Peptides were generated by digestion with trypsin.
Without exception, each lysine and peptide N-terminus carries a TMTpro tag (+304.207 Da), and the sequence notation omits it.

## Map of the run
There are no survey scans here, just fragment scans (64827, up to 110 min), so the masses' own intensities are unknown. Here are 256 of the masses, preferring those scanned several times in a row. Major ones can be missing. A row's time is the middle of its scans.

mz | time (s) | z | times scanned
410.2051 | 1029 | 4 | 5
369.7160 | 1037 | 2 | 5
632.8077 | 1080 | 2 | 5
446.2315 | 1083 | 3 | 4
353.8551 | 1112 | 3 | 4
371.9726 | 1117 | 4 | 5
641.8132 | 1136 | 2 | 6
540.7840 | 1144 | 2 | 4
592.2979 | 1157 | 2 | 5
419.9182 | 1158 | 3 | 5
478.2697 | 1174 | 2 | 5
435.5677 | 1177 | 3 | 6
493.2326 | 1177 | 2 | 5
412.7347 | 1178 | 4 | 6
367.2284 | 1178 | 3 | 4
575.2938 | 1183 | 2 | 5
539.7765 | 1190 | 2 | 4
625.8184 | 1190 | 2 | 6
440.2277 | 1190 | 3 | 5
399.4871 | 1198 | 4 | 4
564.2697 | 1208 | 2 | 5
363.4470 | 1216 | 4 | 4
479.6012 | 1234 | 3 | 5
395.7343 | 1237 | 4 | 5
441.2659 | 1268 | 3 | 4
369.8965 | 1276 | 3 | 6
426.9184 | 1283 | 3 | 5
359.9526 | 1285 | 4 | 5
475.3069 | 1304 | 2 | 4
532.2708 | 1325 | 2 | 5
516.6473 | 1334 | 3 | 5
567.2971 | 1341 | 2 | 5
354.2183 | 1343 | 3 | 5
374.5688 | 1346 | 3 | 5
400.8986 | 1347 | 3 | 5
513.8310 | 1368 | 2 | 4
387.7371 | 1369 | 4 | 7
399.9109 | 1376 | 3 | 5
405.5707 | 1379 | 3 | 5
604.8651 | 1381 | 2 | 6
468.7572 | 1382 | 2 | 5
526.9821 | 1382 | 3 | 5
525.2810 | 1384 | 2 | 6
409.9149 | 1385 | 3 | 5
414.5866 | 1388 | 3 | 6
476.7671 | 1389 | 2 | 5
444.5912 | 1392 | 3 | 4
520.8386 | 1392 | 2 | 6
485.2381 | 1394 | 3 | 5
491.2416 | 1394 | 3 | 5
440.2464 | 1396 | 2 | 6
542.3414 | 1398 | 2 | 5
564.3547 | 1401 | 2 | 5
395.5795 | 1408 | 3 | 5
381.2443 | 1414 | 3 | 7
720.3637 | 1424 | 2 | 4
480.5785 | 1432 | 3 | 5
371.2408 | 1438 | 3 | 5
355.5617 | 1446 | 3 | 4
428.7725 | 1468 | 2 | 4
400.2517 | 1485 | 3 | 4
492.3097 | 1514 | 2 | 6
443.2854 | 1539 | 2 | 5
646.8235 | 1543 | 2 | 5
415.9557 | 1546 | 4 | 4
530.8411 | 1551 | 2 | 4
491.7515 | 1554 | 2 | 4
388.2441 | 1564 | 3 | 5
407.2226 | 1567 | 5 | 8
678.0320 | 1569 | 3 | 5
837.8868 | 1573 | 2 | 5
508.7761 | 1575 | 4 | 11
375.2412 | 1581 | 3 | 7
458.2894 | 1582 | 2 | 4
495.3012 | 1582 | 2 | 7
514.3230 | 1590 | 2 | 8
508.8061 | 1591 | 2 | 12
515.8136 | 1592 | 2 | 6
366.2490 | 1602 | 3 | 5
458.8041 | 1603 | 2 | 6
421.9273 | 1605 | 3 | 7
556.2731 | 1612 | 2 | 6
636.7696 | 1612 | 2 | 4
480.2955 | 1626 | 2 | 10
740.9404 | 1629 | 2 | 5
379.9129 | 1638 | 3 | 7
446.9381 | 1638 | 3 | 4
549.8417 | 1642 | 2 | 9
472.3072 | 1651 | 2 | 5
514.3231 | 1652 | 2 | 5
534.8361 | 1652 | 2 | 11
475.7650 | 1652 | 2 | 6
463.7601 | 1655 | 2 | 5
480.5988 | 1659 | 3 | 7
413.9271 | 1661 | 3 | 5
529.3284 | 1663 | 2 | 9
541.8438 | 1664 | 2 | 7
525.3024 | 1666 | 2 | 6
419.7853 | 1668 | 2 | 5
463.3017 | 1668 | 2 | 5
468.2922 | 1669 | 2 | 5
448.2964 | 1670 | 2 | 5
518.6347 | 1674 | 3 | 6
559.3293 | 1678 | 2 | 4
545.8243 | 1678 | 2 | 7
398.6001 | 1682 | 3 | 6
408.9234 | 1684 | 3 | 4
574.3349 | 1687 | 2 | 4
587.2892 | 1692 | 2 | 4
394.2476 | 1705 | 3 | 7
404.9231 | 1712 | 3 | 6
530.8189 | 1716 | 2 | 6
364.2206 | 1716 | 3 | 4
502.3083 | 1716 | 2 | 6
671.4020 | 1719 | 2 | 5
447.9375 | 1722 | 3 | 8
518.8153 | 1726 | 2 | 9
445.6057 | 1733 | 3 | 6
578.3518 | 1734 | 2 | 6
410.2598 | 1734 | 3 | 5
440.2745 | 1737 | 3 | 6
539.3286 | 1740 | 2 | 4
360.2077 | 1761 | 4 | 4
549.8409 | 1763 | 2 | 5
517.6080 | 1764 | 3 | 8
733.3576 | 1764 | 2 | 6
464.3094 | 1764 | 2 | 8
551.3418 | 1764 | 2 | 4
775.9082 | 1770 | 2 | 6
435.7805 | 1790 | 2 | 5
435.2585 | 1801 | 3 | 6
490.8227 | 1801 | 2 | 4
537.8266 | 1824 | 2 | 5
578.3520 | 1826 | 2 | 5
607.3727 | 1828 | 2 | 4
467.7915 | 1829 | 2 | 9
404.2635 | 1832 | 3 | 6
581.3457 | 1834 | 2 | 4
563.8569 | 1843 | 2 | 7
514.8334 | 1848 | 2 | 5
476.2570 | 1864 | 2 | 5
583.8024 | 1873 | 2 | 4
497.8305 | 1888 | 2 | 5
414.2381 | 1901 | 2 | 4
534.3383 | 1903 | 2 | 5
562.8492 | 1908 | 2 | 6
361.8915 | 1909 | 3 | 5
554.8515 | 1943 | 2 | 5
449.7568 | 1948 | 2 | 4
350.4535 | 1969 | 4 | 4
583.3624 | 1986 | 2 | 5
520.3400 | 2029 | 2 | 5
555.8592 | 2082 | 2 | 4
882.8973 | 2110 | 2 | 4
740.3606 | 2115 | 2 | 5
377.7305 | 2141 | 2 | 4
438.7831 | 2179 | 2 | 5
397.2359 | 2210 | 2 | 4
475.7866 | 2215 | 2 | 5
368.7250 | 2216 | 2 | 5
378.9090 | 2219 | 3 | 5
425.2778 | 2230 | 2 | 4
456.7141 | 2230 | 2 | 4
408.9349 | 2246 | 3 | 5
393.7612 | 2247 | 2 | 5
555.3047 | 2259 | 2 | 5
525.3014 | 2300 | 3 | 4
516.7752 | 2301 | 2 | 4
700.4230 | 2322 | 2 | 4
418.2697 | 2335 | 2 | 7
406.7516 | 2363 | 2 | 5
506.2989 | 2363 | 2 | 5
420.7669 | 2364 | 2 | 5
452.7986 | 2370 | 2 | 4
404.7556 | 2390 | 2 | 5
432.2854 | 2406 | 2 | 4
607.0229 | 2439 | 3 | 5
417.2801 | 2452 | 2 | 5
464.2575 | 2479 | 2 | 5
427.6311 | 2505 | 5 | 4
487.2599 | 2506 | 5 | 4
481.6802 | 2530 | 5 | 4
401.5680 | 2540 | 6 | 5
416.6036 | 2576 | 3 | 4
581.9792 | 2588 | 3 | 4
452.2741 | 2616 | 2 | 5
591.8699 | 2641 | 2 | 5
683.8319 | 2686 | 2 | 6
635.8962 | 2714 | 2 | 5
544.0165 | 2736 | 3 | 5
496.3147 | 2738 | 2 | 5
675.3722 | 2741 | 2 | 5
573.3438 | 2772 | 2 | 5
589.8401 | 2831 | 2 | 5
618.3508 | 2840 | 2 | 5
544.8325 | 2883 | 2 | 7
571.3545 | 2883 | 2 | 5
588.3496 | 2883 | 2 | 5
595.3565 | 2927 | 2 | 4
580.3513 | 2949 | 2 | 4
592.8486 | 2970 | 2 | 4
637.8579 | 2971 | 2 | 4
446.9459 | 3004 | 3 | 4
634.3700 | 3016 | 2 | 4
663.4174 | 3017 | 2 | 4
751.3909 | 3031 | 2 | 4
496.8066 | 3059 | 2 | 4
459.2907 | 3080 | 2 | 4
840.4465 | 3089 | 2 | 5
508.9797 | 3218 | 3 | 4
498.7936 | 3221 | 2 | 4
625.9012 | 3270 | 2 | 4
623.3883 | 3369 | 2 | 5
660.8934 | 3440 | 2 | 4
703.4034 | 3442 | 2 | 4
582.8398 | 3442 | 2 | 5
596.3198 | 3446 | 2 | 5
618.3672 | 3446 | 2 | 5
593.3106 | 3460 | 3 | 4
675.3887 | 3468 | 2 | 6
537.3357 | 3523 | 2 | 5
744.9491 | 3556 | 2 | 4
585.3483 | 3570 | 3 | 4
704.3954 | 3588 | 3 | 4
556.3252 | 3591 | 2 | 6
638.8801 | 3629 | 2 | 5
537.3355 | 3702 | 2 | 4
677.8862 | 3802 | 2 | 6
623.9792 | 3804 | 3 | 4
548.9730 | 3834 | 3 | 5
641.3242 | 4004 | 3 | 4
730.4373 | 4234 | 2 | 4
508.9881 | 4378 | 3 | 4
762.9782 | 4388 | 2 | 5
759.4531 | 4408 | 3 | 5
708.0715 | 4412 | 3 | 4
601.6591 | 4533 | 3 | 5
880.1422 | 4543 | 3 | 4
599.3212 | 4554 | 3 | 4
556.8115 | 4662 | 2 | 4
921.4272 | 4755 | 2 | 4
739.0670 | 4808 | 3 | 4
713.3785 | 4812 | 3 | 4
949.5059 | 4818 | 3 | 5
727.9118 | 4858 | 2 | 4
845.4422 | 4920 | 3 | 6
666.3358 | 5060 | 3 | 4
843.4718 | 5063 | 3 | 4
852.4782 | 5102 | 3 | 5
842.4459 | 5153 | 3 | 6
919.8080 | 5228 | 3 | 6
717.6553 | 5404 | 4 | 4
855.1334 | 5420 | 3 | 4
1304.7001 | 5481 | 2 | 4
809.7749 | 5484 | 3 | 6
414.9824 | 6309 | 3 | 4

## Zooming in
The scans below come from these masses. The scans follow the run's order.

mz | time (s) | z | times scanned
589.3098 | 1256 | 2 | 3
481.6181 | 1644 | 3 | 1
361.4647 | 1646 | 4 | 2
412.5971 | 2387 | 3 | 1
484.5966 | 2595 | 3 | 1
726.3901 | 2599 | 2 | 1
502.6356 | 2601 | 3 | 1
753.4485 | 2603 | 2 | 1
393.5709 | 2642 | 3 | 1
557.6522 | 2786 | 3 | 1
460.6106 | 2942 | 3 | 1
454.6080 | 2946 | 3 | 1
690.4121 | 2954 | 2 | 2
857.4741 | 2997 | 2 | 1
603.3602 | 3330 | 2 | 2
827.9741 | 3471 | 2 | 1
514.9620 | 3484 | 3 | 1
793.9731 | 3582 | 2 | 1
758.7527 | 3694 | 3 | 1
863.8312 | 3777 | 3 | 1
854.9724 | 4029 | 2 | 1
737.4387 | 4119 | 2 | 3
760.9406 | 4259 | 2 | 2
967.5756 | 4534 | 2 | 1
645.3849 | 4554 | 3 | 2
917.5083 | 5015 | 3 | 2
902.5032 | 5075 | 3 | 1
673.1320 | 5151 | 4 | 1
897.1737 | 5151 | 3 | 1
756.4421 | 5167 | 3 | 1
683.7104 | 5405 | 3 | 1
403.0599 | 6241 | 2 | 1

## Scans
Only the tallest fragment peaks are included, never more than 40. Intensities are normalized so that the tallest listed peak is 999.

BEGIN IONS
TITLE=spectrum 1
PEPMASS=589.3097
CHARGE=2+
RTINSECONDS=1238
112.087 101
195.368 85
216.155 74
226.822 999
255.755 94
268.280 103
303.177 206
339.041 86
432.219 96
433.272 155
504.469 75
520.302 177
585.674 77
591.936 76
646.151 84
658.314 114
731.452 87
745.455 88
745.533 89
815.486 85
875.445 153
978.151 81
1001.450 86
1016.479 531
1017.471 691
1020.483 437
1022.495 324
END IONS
Explained peaks:
- y2 +QR, 303.177
- y3 +E, 432.219
- y5 +PE, 658.314
- b1 +Q, 433.272
- b2 +S, 520.302
- b5 +PEE, 875.445
- imm(R-NH3), 112.087
Leading candidate: QSPEEQR
Posterior probability: 55%

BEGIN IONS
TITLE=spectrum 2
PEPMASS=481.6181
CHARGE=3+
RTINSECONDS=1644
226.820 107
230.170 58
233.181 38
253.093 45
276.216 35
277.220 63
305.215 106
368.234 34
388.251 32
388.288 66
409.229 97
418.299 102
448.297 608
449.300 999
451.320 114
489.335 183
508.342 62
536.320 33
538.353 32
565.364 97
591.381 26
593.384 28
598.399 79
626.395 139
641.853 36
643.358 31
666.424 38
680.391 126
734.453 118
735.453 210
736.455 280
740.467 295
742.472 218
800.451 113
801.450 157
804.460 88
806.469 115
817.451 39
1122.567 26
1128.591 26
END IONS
Explained peaks:
- y1 +K, 451.320
- y2 +N, 565.364
- y3 +D, 680.391
- y4 +H, 817.451
- y4²⁺, 409.229
- b1 +L, 418.299
- b2 +A, 489.335
- b3 +H, 626.395
- a3, 598.399
- tag ion, 305.215
Leading candidate: LAHHDNK
Posterior probability: 99%

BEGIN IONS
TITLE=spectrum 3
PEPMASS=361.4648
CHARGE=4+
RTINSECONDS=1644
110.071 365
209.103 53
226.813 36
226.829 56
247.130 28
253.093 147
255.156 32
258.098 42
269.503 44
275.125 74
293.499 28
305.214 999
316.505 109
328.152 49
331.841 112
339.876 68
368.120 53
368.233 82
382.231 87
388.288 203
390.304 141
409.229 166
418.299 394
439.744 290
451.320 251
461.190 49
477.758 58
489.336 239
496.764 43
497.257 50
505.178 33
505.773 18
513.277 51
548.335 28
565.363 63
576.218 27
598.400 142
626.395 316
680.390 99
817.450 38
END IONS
Same neutral mass as scan 2, in a different charge state and at about the same time. Recurring here: scan 2's b1, b2, b3, y1, y2, y3, y4 and y4²⁺.
Explained peaks:
- y1 +K, 451.320
- y2 +N, 565.363
- y3 +D, 680.390
- y4 +H, 817.450
- y4²⁺, 409.229
- y5²⁺ +H, 477.758
- y6²⁺ +A, 513.277
- b1 +L, 418.299
- b2 +A, 489.336
- b3 +H, 626.395
- b4²⁺ +H, 382.231
- b4³⁺, 255.156
- b5²⁺ +D, 439.744
- b5³⁺, 293.499
- b6²⁺ +N, 496.764
- y2-NH3, 548.335
- a1, 390.304
- a3, 598.400
- int(AH), 209.103
- int(HH-CO), 247.130
- int(HD), 253.093
- int(HH), 275.125
- int(AHHD), 461.190
- imm(H), 110.071
- tag ion, 305.214
Leading candidate: LAHHDNK
Posterior probability: 99%

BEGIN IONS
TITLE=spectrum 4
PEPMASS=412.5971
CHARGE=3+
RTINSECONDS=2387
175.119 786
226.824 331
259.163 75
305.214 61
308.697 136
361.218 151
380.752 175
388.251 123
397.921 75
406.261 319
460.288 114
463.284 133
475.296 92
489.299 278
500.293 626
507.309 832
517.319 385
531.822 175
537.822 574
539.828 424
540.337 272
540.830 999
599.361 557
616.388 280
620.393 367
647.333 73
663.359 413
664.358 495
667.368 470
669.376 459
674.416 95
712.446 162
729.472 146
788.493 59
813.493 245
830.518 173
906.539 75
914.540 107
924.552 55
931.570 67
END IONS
Explained peaks:
- y1 +R, 175.119
- y4 +SVR, 517.319
- y4²⁺, 259.163
- y5 +V, 616.388
- y5²⁺, 308.697
- y6 +I, 729.472
- y7 +T, 830.518
- b1 +T, 406.261
- b2 +T, 507.309
- b3 +I, 620.393
- y4-NH3, 500.293
- y5-NH3, 599.361
- y6-NH3, 712.446
- y7-NH3, 813.493
- b2-H2O, 489.299
- tag ion, 305.214
Leading candidate: TTIVSVRR
Posterior probability: 99%

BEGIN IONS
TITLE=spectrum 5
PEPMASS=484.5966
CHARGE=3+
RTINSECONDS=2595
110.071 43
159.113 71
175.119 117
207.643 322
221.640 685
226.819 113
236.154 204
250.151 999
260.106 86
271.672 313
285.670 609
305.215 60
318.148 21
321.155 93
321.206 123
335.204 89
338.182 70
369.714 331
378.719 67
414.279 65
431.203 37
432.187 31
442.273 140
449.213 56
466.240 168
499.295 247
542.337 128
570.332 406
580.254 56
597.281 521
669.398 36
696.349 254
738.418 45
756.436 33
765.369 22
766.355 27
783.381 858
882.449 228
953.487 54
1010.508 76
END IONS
Explained peaks:
- y1 +R, 175.119
- y2 +Y, 338.182
- y3 +Q, 466.240
- y4 +M, 597.281
- y5 +V, 696.349
- y6 +S, 783.381
- y7 +V, 882.449
- y8 +A, 953.487
- y9 +G, 1010.508
- b1 +H, 442.273
- b1²⁺, 221.640
- b2 +G, 499.295
- b2²⁺, 250.151
- b3 +A, 570.332
- b3²⁺, 285.670
- b4 +V, 669.398
- b4²⁺, 335.204
- b5 +S, 756.436
- b5²⁺, 378.719
- y2-NH3, 321.155
- y3-NH3, 449.213
- y4-NH3, 580.254
- y6-H2O, 765.369
- y6-NH3, 766.355
- b5-H2O, 738.418
- b5-H2O²⁺, 369.714
- a1, 414.279
- a3, 542.337
- int(MQ), 260.106
- int(SVM), 318.148
- imm(H), 110.071
- tag ion, 305.215
Leading candidate: HGAVSVMQYR
Posterior probability: 99%

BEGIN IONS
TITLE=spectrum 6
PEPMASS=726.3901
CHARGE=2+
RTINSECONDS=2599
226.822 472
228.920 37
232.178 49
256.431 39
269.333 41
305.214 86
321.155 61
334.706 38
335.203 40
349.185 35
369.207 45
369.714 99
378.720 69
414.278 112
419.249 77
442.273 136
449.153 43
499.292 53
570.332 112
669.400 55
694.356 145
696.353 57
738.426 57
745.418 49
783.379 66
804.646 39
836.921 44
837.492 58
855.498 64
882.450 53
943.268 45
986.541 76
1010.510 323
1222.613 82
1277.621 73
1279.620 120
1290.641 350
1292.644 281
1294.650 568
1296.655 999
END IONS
Same neutral mass as scan 5, at another charge and at about the same time. The peaks in common include scan 5's b2, b3, b4, b5²⁺, y5, y6, y7 and y9.
Explained peaks:
- y5, 696.353
- y6 +S, 783.379
- y7 +V, 882.450
- y9 +GA, 1010.510
- b1 +H, 442.273
- b2 +G, 499.292
- b3 +A, 570.332
- b4 +V, 669.400
- b5²⁺ +S, 378.720
- b6 +V, 855.498
- b7 +M, 986.541
- y2-NH3, 321.155
- b5-H2O, 738.426
- b5-H2O²⁺, 369.714
- b6-H2O, 837.492
- b6-H2O²⁺, 419.249
- a1, 414.278
- tag ion, 305.214
Leading candidate: HGAVSVMQYR
Posterior probability: 99%

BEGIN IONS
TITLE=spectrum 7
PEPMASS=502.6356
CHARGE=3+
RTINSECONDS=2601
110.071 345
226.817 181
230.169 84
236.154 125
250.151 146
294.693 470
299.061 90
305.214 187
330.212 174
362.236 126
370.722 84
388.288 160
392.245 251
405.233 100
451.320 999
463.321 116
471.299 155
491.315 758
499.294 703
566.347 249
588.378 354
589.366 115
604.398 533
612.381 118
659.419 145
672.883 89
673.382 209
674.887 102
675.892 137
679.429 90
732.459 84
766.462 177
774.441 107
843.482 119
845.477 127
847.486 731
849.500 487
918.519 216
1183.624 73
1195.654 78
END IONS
Explained peaks:
- y1 +K, 451.320
- y2 +H, 588.378
- y2²⁺, 294.693
- y3 +A, 659.419
- y3²⁺, 330.212
- y4 +D, 774.441
- b1 +S, 392.245
- b2 +V, 491.315
- b3 +I, 604.398
- b4 +Q, 732.459
- b5 +D, 847.486
- b6 +A, 918.519
- y6-H2O²⁺, 499.294
- a2, 463.321
- imm(H), 110.071
- tag ion, 305.214
Leading candidate: SVIQDAHK
Posterior probability: 99%

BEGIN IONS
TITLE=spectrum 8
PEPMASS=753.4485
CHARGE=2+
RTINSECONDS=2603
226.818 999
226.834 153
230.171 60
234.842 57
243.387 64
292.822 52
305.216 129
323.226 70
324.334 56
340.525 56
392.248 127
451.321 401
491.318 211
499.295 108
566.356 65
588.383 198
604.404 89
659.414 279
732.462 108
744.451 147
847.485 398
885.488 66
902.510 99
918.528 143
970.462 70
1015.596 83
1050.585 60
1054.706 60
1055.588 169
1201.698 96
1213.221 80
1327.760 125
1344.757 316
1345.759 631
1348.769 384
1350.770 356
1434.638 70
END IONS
The same neutral mass as scan 7, at another charge and at about the same time. Shared peaks include that scan's b2, b3, b4, b5, b6, y1, y2 and y3.
Explained peaks:
- y1 +K, 451.321
- y2 +H, 588.383
- y3 +A, 659.414
- y5 +QD, 902.510
- y6 +I, 1015.596
- b1 +S, 392.248
- b2 +V, 491.318
- b3 +I, 604.404
- b4 +Q, 732.462
- b5 +D, 847.485
- b6 +A, 918.528
- b7 +H, 1055.588
- y5-NH3, 885.488
- y6-H2O²⁺, 499.295
- precursor-H2O²⁺, 744.451
- tag ion, 305.216
Leading candidate: SVIQDAHK
Posterior probability: 99%

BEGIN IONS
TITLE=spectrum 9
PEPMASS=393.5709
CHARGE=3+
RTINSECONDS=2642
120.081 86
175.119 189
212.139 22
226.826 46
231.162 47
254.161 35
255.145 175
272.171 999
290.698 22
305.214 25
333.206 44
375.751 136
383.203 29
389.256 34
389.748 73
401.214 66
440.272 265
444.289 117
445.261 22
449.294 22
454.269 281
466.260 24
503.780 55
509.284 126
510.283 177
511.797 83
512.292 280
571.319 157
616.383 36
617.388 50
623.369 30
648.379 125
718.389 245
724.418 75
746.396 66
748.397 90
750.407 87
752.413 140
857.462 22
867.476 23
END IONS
Explained peaks:
- y1 +R, 175.119
- y2 +P, 272.171
- y3 +E, 401.214
- y5 +GI, 571.319
- y6 +F, 718.389
- b1²⁺ +R, 231.162
- b3²⁺ +FG, 333.206
- b4²⁺ +I, 389.748
- b5²⁺ +E, 454.269
- y2-H2O, 254.161
- y2-NH3, 255.145
- y3-H2O, 383.203
- b3-NH3, 648.379
- b5-H2O²⁺, 445.261
- imm(F), 120.081
- tag ion, 305.214
Leading candidate: RFGIEPR
Posterior probability: 99%

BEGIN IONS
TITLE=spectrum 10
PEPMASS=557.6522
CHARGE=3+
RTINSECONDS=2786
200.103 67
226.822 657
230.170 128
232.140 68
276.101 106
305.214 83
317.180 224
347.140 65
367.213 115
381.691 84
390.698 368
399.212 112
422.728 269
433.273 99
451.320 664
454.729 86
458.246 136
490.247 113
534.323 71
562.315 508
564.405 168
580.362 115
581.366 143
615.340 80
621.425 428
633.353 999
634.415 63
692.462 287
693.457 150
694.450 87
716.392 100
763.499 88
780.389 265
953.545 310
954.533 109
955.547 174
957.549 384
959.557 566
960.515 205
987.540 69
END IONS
Explained peaks:
- y1 +K, 451.320
- y2 +L, 564.405
- y3 +G, 621.425
- y4 +A, 692.462
- y5 +A, 763.499
- b2 +GA, 433.273
- b3 +E, 562.315
- b4 +A, 633.353
- b5 +M(ox), 780.389
- b4-H2O, 615.340
- b5-CH4SO, 716.392
- a3, 534.323
- int(QA), 200.103
- int(M(ox)Q), 276.101
- int(AM(ox)Q), 347.140
- tag ion, 305.214
Leading candidate: GAEAM(ox)QAAGLK
Posterior probability: 99%

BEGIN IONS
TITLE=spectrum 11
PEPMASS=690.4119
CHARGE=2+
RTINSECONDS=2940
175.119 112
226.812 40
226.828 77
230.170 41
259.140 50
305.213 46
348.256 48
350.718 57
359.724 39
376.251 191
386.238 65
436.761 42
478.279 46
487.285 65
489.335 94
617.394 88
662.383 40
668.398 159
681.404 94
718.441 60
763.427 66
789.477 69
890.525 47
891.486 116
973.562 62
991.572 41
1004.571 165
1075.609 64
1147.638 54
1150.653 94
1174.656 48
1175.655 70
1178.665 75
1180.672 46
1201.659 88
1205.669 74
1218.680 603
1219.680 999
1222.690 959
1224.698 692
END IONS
Explained peaks:
- y1 +R, 175.119
- y6, 662.383
- y7 +T, 763.427
- y8 +Q, 891.486
- y9 +I, 1004.571
- b1 +A, 376.251
- b2 +I, 489.335
- b3 +Q, 617.394
- b4 +T, 718.441
- b5 +A, 789.477
- b6 +T, 890.525
- b7 +T, 991.572
- y2-NH3, 259.140
- b7-H2O, 973.562
- a1, 348.256
- precursor-H2O²⁺, 681.404
- tag ion, 305.213
Leading candidate: AIQTATTITR
Posterior probability: 99%

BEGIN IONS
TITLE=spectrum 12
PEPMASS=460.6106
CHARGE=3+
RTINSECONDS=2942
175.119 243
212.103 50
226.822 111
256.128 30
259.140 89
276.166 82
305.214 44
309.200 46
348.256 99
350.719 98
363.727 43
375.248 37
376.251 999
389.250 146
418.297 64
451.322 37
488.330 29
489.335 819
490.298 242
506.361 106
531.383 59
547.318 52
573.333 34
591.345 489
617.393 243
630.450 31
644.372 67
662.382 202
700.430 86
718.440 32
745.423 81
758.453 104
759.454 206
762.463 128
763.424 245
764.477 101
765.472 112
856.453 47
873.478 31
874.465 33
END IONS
Same neutral mass as scan 11, in a different charge state and at about the same time. Recurring here: that scan's b1, b2, b3, b4, y1, y6 and y7.
Explained peaks:
- y1 +R, 175.119
- y2 +T, 276.166
- y3 +I, 389.250
- y4 +T, 490.298
- y5 +T, 591.345
- y6 +A, 662.382
- y7 +T, 763.424
- b1 +A, 376.251
- b2 +I, 489.335
- b3 +Q, 617.393
- b4 +T, 718.440
- y2-NH3, 259.140
- y5-H2O, 573.333
- y6-H2O, 644.372
- y7-H2O, 745.423
- y8-H2O, 873.478
- y8-NH3, 874.465
- b4-H2O, 700.430
- a1, 348.256
- tag ion, 305.214
Leading candidate: AIQTATTITR
Posterior probability: 99%

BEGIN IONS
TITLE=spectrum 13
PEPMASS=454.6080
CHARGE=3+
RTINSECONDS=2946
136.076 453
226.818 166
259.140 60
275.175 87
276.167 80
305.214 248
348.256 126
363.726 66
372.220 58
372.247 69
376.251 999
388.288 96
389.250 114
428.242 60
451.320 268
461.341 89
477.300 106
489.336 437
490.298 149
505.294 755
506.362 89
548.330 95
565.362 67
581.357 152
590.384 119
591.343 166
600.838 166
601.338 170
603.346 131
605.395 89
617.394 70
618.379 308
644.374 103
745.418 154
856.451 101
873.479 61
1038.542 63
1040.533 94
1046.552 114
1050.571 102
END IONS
Relative to scan 11, the neutral mass is about 18.01 Da lighter. Recurring here: that scan's b1, b2 and b3. Shifted by that mass: scan 11's y7 to 745.418, y8 to 873.479.
Explained peaks:
- y2 +TR, 276.167
- y3 +I, 389.250
- y4 +T, 490.298
- y5 +T, 591.343
- y7 +T(-h2o)A, 745.418
- y8 +Q, 873.479
- b1 +A, 376.251
- b2 +I, 489.336
- b3 +Q, 617.394
- y2-NH3, 259.140
- y3-NH3, 372.220
- y6-H2O, 644.374
- y8-NH3, 856.451
- y8-H2O²⁺, 428.242
- a1, 348.256
- a2, 461.341
- tag ion, 305.214
Leading candidate: AIQT(-h2o)ATTITR
Posterior probability: 80%

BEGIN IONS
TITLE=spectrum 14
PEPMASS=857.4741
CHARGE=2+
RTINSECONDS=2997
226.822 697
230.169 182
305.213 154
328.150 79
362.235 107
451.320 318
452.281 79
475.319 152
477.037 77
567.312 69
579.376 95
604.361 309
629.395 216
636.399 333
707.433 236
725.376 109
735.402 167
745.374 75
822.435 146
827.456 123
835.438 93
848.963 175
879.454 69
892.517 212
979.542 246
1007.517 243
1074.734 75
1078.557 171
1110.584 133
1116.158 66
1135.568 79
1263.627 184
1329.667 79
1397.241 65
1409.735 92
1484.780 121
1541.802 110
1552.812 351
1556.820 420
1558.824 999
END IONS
Explained peaks:
- y1 +K, 451.320
- y2 +Q, 579.376
- y3 +G, 636.399
- y4 +A, 707.433
- y6 +GQ, 892.517
- y7 +S, 979.542
- y8 +M, 1110.584
- b1 +G, 362.235
- b2 +L, 475.319
- b3 +E, 604.361
- b4 +M, 735.402
- b5 +S, 822.435
- b6 +G, 879.454
- b7 +Q, 1007.517
- b8 +A, 1078.557
- b9 +G, 1135.568
- b10 +Q, 1263.627
- precursor-NH3²⁺, 848.963
- tag ion, 305.213
Leading candidate: GLEMSGQAGQK
Posterior probability: 99%

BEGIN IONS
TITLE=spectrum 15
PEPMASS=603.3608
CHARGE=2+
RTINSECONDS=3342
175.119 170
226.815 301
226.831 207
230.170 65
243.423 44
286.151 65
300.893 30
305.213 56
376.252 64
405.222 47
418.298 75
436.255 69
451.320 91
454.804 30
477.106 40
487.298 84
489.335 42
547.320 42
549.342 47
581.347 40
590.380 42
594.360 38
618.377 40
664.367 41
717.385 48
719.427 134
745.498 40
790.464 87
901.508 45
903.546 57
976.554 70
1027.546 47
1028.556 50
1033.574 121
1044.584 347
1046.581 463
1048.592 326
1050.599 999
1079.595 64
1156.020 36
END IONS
Explained peaks:
- y1 +R, 175.119
- y5, 487.298
- y7 +TE, 717.385
- b1 +A, 376.252
- b2 +L, 489.335
- b3 +T, 590.380
- b4 +E, 719.427
- b5 +A, 790.464
- b6 +I, 903.546
- y3-NH3, 286.151
- precursor-H2O²⁺, 594.360
- tag ion, 305.213
Leading candidate: ALTEAIGAR
Posterior probability: 99%

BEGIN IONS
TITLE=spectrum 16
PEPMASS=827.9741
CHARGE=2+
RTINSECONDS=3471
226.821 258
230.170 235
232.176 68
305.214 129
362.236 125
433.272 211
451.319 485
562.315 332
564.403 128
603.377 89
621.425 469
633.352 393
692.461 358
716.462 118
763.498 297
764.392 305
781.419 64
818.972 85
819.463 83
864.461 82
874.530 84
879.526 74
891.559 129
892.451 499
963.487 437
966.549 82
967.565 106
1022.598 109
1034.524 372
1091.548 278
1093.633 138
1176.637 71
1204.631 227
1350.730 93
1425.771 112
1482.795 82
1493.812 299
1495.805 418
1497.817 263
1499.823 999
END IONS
Against scan 10, the neutral mass is about 16.00 Da lighter. The peaks in common include scan 10's b2, b3, b4, y1, y2, y3, y4 and y5. Shifted by that mass: scan 10's b5 to 764.392.
Explained peaks:
- y1 +K, 451.319
- y2 +L, 564.403
- y3 +G, 621.425
- y4 +A, 692.461
- y5 +A, 763.498
- y6 +Q, 891.559
- y7 +M, 1022.598
- y8 +A, 1093.633
- b1 +G, 362.236
- b2 +A, 433.272
- b3 +E, 562.315
- b4 +A, 633.352
- b5 +M, 764.392
- b6 +Q, 892.451
- b7 +A, 963.487
- b8 +A, 1034.524
- b9 +G, 1091.548
- b10 +L, 1204.631
- y6-NH3, 874.530
- a6, 864.461
- a10, 1176.637
- precursor-H2O²⁺, 818.972
- precursor-NH3²⁺, 819.463
- tag ion, 305.214
Leading candidate: GAEAMQAAGLK
Posterior probability: 99%

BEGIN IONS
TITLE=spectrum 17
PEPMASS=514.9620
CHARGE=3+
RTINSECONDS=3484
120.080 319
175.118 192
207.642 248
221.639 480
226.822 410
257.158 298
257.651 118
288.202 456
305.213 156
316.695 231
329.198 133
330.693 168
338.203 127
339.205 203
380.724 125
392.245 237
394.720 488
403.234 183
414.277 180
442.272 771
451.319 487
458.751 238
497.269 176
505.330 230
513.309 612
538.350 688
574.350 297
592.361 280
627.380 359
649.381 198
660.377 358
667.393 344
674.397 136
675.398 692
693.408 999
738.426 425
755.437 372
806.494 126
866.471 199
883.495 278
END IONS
Explained peaks:
- y1 +R, 175.118
- y2 +L, 288.202
- y4²⁺ +PE, 257.651
- y5 +L, 627.380
- y6 +Q, 755.437
- y7 +Q, 883.495
- b1 +H, 442.272
- b1²⁺, 221.639
- b2 +A, 513.309
- b2²⁺, 257.158
- b3 +F, 660.377
- b3²⁺, 330.693
- b4²⁺ +Q, 394.720
- b5²⁺ +Q, 458.751
- y4-NH3, 497.269
- y7-NH3, 866.471
- a1, 414.277
- imm(F), 120.080
- tag ion, 305.213
Leading candidate: HAFQQLPELR
Posterior probability: 99%
Likely co-fragmented peptide: SISTIAESK (3+), giving y1 451.319, b2 505.330, y2 538.350, b3 592.361, y3 667.393, b4 693.408, y4 738.426, b5 806.494

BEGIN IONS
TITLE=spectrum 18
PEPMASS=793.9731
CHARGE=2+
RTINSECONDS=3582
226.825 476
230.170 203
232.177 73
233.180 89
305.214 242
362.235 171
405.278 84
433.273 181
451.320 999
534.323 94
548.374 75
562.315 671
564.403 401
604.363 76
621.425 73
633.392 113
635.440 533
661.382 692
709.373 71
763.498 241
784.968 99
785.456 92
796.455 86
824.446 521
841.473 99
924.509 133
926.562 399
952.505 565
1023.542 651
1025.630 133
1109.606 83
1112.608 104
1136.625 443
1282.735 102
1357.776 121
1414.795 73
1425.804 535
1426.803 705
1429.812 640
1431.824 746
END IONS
Explained peaks:
- y1 +K, 451.320
- y2 +I, 564.403
- y3 +A, 635.440
- y4 +Q, 763.498
- y5 +Y, 926.562
- y6 +V, 1025.630
- b1 +G, 362.235
- b2 +A, 433.273
- b3 +E, 562.315
- b4 +V, 661.382
- b5 +Y, 824.446
- b6 +Q, 952.505
- b7 +A, 1023.542
- b8 +I, 1136.625
- a2, 405.278
- a3, 534.323
- a4, 633.392
- a5, 796.455
- a6, 924.509
- precursor-H2O²⁺, 784.968
- precursor-NH3²⁺, 785.456
- tag ion, 305.214
Leading candidate: GAEVYQAIK
Posterior probability: 99%

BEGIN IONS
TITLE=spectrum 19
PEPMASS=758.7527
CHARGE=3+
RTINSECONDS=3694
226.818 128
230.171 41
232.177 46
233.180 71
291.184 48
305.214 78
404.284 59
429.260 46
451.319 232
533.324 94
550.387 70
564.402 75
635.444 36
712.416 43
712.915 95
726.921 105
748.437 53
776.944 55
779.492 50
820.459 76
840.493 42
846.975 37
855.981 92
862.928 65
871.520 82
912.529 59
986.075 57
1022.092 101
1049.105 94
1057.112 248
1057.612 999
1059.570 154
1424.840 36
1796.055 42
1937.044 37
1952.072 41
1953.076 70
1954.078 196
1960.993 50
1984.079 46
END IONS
Explained peaks:
- y1 +K, 451.319
- y2 +V, 550.387
- b12²⁺, 862.928
- tag ion, 305.214
Leading candidate: DTSRPIQMNVYDVK
Posterior probability: 55%

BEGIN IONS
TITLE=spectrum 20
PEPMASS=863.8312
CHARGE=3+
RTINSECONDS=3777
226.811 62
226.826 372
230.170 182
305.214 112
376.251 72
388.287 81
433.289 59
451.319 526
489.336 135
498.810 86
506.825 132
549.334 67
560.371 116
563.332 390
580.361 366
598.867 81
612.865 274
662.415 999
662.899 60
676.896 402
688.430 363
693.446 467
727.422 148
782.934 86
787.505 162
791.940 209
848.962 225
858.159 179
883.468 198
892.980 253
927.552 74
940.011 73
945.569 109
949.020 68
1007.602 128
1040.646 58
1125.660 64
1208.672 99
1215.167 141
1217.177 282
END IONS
Explained peaks:
- y1 +K, 451.319
- y2 +E, 580.361
- y3 +L, 693.446
- y6 +NSI, 1007.602
- b2²⁺ +KQ, 433.289
- b3²⁺ +M, 498.810
- b4 +E, 1125.660
- b4²⁺, 563.332
- b5²⁺ +V, 612.865
- b6²⁺ +Q, 676.896
- b7²⁺ +T, 727.422
- b8²⁺ +E, 791.940
- b9²⁺ +N, 848.962
- b11²⁺ +SI, 949.020
- b8-H2O²⁺, 782.934
- b10-H2O²⁺, 883.468
- b11-H2O²⁺, 940.011
- precursor-NH3³⁺, 858.159
- tag ion, 305.214
Leading candidate: KQMEVQTENSILEK
Posterior probability: 99%

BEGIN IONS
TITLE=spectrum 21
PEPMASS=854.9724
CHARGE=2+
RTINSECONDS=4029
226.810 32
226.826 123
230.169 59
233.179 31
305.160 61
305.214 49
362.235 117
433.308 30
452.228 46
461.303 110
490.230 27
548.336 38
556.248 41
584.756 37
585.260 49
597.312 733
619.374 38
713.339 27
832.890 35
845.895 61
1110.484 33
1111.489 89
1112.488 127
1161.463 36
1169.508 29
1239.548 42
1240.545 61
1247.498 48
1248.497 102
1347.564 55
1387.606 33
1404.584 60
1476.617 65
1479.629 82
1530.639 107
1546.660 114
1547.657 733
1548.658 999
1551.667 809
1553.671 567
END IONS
Explained peaks:
- y1-H2O, 433.308
- tag ion, 305.214
Leading candidate: YGFEIEGTGK
Posterior probability: 60%

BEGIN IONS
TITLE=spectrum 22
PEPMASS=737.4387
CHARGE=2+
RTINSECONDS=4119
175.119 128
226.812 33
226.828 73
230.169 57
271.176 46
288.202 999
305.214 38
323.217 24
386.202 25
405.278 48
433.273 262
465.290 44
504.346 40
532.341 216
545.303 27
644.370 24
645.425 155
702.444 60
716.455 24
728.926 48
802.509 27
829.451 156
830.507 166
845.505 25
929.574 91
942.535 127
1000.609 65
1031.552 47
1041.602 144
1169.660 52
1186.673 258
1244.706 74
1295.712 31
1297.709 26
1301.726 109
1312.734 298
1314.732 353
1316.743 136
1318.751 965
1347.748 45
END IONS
Explained peaks:
- y1 +R, 175.119
- y2 +L, 288.202
- y5 +AAD, 545.303
- y6 +V, 644.370
- y8 +GQ, 829.451
- y9 +I, 942.535
- y10 +V, 1041.602
- b1 +Q, 433.273
- b2 +V, 532.341
- b3 +I, 645.425
- b4 +G, 702.444
- b5 +Q, 830.507
- b6 +V, 929.574
- b7 +A, 1000.609
- b9 +AD, 1186.673
- y2-NH3, 271.176
- y3-NH3, 386.202
- a1, 405.278
- a2, 504.346
- a5, 802.509
- precursor-NH3²⁺, 728.926
- tag ion, 305.214
Leading candidate: QVIGQVAADLR
Posterior probability: 99%

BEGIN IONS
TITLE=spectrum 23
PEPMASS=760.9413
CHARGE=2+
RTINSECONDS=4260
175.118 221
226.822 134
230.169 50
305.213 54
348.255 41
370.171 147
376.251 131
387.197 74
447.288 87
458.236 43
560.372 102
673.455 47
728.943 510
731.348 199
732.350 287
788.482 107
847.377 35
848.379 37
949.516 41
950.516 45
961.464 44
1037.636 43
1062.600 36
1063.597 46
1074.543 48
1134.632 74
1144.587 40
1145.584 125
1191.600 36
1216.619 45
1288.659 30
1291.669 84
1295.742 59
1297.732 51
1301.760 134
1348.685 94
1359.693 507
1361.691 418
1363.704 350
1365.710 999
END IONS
Explained peaks: -
Leading candidate: no reliable match

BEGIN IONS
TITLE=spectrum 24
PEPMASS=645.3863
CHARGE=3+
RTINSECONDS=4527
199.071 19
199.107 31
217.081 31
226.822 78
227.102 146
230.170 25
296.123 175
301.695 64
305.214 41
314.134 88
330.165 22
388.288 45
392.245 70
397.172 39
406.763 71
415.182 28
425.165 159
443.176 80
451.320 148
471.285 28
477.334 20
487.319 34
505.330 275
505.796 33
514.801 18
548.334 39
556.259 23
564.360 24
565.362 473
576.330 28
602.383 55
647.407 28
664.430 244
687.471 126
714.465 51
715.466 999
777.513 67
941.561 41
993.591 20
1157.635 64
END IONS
Explained peaks:
- y1 +K, 451.320
- y2 +N, 565.362
- y3 +V, 664.430
- y4 +L, 777.513
- y6 +SE, 993.591
- b1 +S, 392.245
- b2 +L, 505.330
- b3 +P, 602.383
- b4 +L, 715.466
- b6 +PE, 941.561
- b8 +SE, 1157.635
- y2-NH3, 548.334
- y3-NH3, 647.407
- b2-H2O, 487.319
- a2, 477.334
- a4, 687.471
- int(ES-H2O), 199.071
- int(PE-CO), 199.107
- int(ES), 217.081
- int(PE), 227.102
- int(PES-H2O), 296.123
- int(PES), 314.134
- int(SEL), 330.165
- int(PESE), 443.176
- int(PESEL), 556.259
- tag ion, 305.214
Leading candidate: SLPLPESELVNK
Posterior probability: 99%

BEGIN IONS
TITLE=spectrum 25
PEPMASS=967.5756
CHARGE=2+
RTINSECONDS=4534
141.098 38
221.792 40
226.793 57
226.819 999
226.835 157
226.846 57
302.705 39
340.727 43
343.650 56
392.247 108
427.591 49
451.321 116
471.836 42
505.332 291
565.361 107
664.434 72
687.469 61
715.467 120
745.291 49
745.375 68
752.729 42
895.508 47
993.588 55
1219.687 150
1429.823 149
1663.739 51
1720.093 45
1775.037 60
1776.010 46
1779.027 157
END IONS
Same neutral mass as scan 24, at another charge and at about the same time. Shared peaks include that scan's b1, b2, b4, y1, y2, y3 and y6.
Explained peaks:
- y1 +K, 451.321
- y2 +N, 565.361
- y3 +V, 664.434
- y6 +SEL, 993.588
- y8 +PE, 1219.687
- y10 +PL, 1429.823
- b1 +S, 392.247
- b2 +L, 505.332
- b4 +PL, 715.467
- a4, 687.469
Leading candidate: SLPLPESELVNK
Posterior probability: 99%

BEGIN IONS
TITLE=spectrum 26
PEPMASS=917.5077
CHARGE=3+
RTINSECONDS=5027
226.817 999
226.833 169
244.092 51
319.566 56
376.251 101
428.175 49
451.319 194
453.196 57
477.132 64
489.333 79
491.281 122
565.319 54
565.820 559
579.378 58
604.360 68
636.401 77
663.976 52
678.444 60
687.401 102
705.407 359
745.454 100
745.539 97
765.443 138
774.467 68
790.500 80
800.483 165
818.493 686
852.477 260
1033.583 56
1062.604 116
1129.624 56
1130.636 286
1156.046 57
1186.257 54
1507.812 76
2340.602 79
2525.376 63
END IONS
Explained peaks:
- y1 +K, 451.319
- y2 +Q, 579.378
- y3 +V, 678.444
- y6 +PEE, 1033.583
- y7 +P, 1130.636
- y7²⁺, 565.820
- b1 +A, 376.251
- b2 +L, 489.333
- b3 +F, 636.401
- b4 +E, 765.443
- b5 +S, 852.477
- b7 +PL, 1062.604
- b11, 1507.812
- int(PPEE), 453.196
Leading candidate: ALFESPLTTQDLPPEEVQK
Posterior probability: 99%

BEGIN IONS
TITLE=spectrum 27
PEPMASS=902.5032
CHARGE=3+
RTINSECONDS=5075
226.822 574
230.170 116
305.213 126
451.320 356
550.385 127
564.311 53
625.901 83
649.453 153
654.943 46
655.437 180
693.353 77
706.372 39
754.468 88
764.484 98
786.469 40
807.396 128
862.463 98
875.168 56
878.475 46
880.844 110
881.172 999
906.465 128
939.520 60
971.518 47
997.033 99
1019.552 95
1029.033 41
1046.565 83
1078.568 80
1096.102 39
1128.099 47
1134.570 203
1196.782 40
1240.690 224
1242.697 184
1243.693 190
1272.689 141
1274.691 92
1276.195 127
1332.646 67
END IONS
Explained peaks:
- y1 +K, 451.320
- y2 +V, 550.385
- y3 +V, 649.453
- y4 +D, 764.484
- y5 +K, 1196.782
- y6²⁺ +L, 655.437
- y8²⁺ +M(ox)D, 786.469
- b3 +GAM, 564.311
- b4 +E, 693.353
- b5 +N, 807.396
- b6 +V, 906.465
- b7 +I, 1019.552
- b8 +D, 1134.570
- b12²⁺, 971.518
- b13²⁺ +D, 1029.033
- b14²⁺ +V, 1078.568
- b15²⁺ +V, 1128.099
- y8-CH4SO²⁺, 754.468
- b10-CH4SO, 1332.646
- a6, 878.475
- precursor-CH4SO³⁺, 881.172
- tag ion, 305.213
Leading candidate: GAMENVIDM(ox)DLKDVVK
Posterior probability: 99%

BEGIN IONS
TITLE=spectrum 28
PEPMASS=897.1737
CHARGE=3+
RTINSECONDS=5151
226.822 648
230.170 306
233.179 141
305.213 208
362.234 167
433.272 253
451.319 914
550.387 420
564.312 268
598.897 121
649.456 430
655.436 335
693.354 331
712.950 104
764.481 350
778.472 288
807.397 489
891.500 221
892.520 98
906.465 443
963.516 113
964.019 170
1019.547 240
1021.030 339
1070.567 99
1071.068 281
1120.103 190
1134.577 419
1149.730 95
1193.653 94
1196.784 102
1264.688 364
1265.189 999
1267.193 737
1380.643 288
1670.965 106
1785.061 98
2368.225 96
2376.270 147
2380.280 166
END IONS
Compared with scan 27, this peptide measures about 15.99 Da lighter. Recurring here: that scan's b7, b8, y1, y2, y3, y4, y5 and y6²⁺. Shifted by that mass, divided by the ion's charge: that scan's b12²⁺ to 963.516, b13²⁺ to 1021.030, b14²⁺ to 1070.567, b15²⁺ to 1120.103, y8²⁺ to 778.472.
Explained peaks:
- y1 +K, 451.319
- y2 +V, 550.387
- y3 +V, 649.456
- y4 +D, 764.481
- y5 +K, 1196.784
- y5²⁺, 598.897
- y6²⁺ +L, 655.436
- y7²⁺ +D, 712.950
- y8²⁺ +M, 778.472
- y9 +D, 1670.965
- y10²⁺ +I, 892.520
- b1 +G, 362.234
- b2 +A, 433.272
- b3 +M, 564.312
- b4 +E, 693.354
- b5 +N, 807.397
- b6 +V, 906.465
- b7 +I, 1019.547
- b8 +D, 1134.577
- b10 +MD, 1380.643
- b12²⁺ +LK, 963.516
- b13²⁺ +D, 1021.030
- b14²⁺ +V, 1070.567
- b15²⁺ +V, 1120.103
- precursor-NH3³⁺, 891.500
- tag ion, 305.213
- b12²⁺+i, 964.019
Leading candidate: GAMENVIDMDLKDVVK
Posterior probability: 99%

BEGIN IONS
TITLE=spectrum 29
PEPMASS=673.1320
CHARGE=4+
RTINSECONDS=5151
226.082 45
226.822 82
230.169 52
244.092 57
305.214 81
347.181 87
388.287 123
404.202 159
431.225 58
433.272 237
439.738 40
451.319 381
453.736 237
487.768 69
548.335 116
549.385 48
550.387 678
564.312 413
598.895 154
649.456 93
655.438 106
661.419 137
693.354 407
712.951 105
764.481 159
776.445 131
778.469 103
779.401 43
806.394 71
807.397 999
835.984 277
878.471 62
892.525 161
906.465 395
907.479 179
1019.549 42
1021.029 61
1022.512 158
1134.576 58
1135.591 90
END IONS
The same neutral mass as scan 28, in a different charge state and at about the same time. Recurring here: scan 28's y2, y3, y4, y5²⁺, y6²⁺, y7²⁺, y8²⁺ and y10²⁺.
Explained peaks:
- y1 +K, 451.319
- y2 +V, 550.387
- y3 +V, 649.456
- y4 +D, 764.481
- y5²⁺ +K, 598.895
- y6²⁺ +L, 655.438
- y7²⁺ +D, 712.951
- y8²⁺ +M, 778.469
- y9²⁺ +D, 835.984
- y10²⁺ +I, 892.525
- b2 +GA, 433.272
- b3 +M, 564.312
- b4 +E, 693.354
- b5 +N, 807.397
- b6 +V, 906.465
- b7 +I, 1019.549
- b8 +D, 1134.576
- b13²⁺, 1021.029
- a5, 779.401
- a6, 878.471
- int(EN-H2O), 226.082
- int(EN), 244.092
- int(KD), 548.335
- int(DLK), 661.419
- int(DLKD), 776.445
- tag ion, 305.214
Leading candidate: GAMENVIDMDLKDVVK
Posterior probability: 99%

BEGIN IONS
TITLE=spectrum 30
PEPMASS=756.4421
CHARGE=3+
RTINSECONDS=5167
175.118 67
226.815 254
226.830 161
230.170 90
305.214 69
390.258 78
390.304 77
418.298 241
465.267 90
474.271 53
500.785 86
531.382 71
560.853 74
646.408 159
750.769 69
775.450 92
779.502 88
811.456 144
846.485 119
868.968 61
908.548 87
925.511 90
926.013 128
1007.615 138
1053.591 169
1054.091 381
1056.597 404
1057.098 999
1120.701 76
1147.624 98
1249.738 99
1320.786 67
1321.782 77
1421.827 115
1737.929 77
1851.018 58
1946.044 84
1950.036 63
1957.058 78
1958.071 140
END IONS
Explained peaks:
- y1 +R, 175.118
- y4 +TAK, 779.502
- y4²⁺, 390.258
- y5 +E, 908.548
- y6 +V, 1007.615
- y7 +I, 1120.701
- y7²⁺, 560.853
- y8 +E, 1249.738
- y9 +A, 1320.786
- y10 +T, 1421.827
- y12²⁺ +Q(deam)A, 811.456
- y13²⁺ +D, 868.968
- y14²⁺ +I, 925.511
- b1 +L, 418.298
- b2 +I, 531.382
- b3 +D, 646.408
- b4 +Q(deam), 775.450
- b5 +A, 846.485
- b8 +TAE, 1147.624
- a1, 390.304
- precursor-NH3³⁺, 750.769
- tag ion, 305.214
- y14²⁺+i, 926.013
- y9+i, 1321.782
Leading candidate: LIDQ(deam)ATAEIVETAKR
Posterior probability: 99%

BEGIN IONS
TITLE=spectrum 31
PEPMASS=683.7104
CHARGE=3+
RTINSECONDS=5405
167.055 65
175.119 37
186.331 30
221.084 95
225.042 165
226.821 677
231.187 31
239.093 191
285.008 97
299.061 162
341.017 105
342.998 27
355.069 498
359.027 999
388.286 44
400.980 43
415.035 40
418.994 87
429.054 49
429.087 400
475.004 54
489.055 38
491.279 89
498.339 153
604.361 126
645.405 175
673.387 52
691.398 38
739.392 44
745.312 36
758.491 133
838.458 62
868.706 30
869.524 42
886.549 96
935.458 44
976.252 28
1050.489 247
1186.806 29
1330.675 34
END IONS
Explained peaks:
- y1 +R, 175.119
- y4 +PLL, 498.339
- y5 +F, 645.405
- y6 +L, 758.491
- y7 +Q, 886.549
- b2 +GE, 491.279
- b3 +L, 604.361
- b4 +S, 691.398
- b6 +ED, 935.458
- b7 +D, 1050.489
- y7-NH3, 869.524
- b4-H2O, 673.387
Leading candidate: GELSEDDIQLFPLLR
Posterior probability: 99%

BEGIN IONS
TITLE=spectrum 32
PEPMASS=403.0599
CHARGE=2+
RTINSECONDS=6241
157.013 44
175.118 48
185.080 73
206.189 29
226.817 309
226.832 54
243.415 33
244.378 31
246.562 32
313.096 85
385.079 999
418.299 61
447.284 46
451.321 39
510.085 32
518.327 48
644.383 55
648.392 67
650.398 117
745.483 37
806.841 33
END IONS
Explained peaks: -
Leading candidate: none found

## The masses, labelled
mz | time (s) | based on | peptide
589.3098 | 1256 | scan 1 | QSPEEQR (uncertain)
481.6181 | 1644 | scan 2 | LAHHDNK
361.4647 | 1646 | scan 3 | LAHHDNK
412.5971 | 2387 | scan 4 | TTIVSVRR
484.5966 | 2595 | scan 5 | HGAVSVMQYR
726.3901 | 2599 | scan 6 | HGAVSVMQYR
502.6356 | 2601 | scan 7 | SVIQDAHK
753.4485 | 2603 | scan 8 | SVIQDAHK
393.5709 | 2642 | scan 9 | RFGIEPR
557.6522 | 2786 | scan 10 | GAEAM(ox)QAAGLK
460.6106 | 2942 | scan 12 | AIQTATTITR
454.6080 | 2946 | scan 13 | AIQT(-h2o)ATTITR (uncertain)
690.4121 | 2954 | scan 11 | AIQTATTITR
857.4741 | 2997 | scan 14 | GLEMSGQAGQK
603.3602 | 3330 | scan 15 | ALTEAIGAR
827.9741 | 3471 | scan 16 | GAEAMQAAGLK
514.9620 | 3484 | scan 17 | HAFQQLPELR
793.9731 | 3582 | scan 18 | GAEVYQAIK
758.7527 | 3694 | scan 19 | DTSRPIQMNVYDVK (uncertain)
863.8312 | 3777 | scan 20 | KQMEVQTENSILEK
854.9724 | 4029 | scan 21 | YGFEIEGTGK (uncertain)
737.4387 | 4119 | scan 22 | QVIGQVAADLR
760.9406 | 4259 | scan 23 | unlabelled
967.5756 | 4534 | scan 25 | SLPLPESELVNK
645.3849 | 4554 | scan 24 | SLPLPESELVNK
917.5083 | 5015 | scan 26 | ALFESPLTTQDLPPEEVQK
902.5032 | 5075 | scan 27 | GAMENVIDM(ox)DLKDVVK
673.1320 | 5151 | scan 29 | GAMENVIDMDLKDVVK
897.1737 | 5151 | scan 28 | GAMENVIDMDLKDVVK
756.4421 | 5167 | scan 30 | LIDQ(deam)ATAEIVETAKR
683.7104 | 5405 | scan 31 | GELSEDDIQLFPLLR
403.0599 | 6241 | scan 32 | unlabelled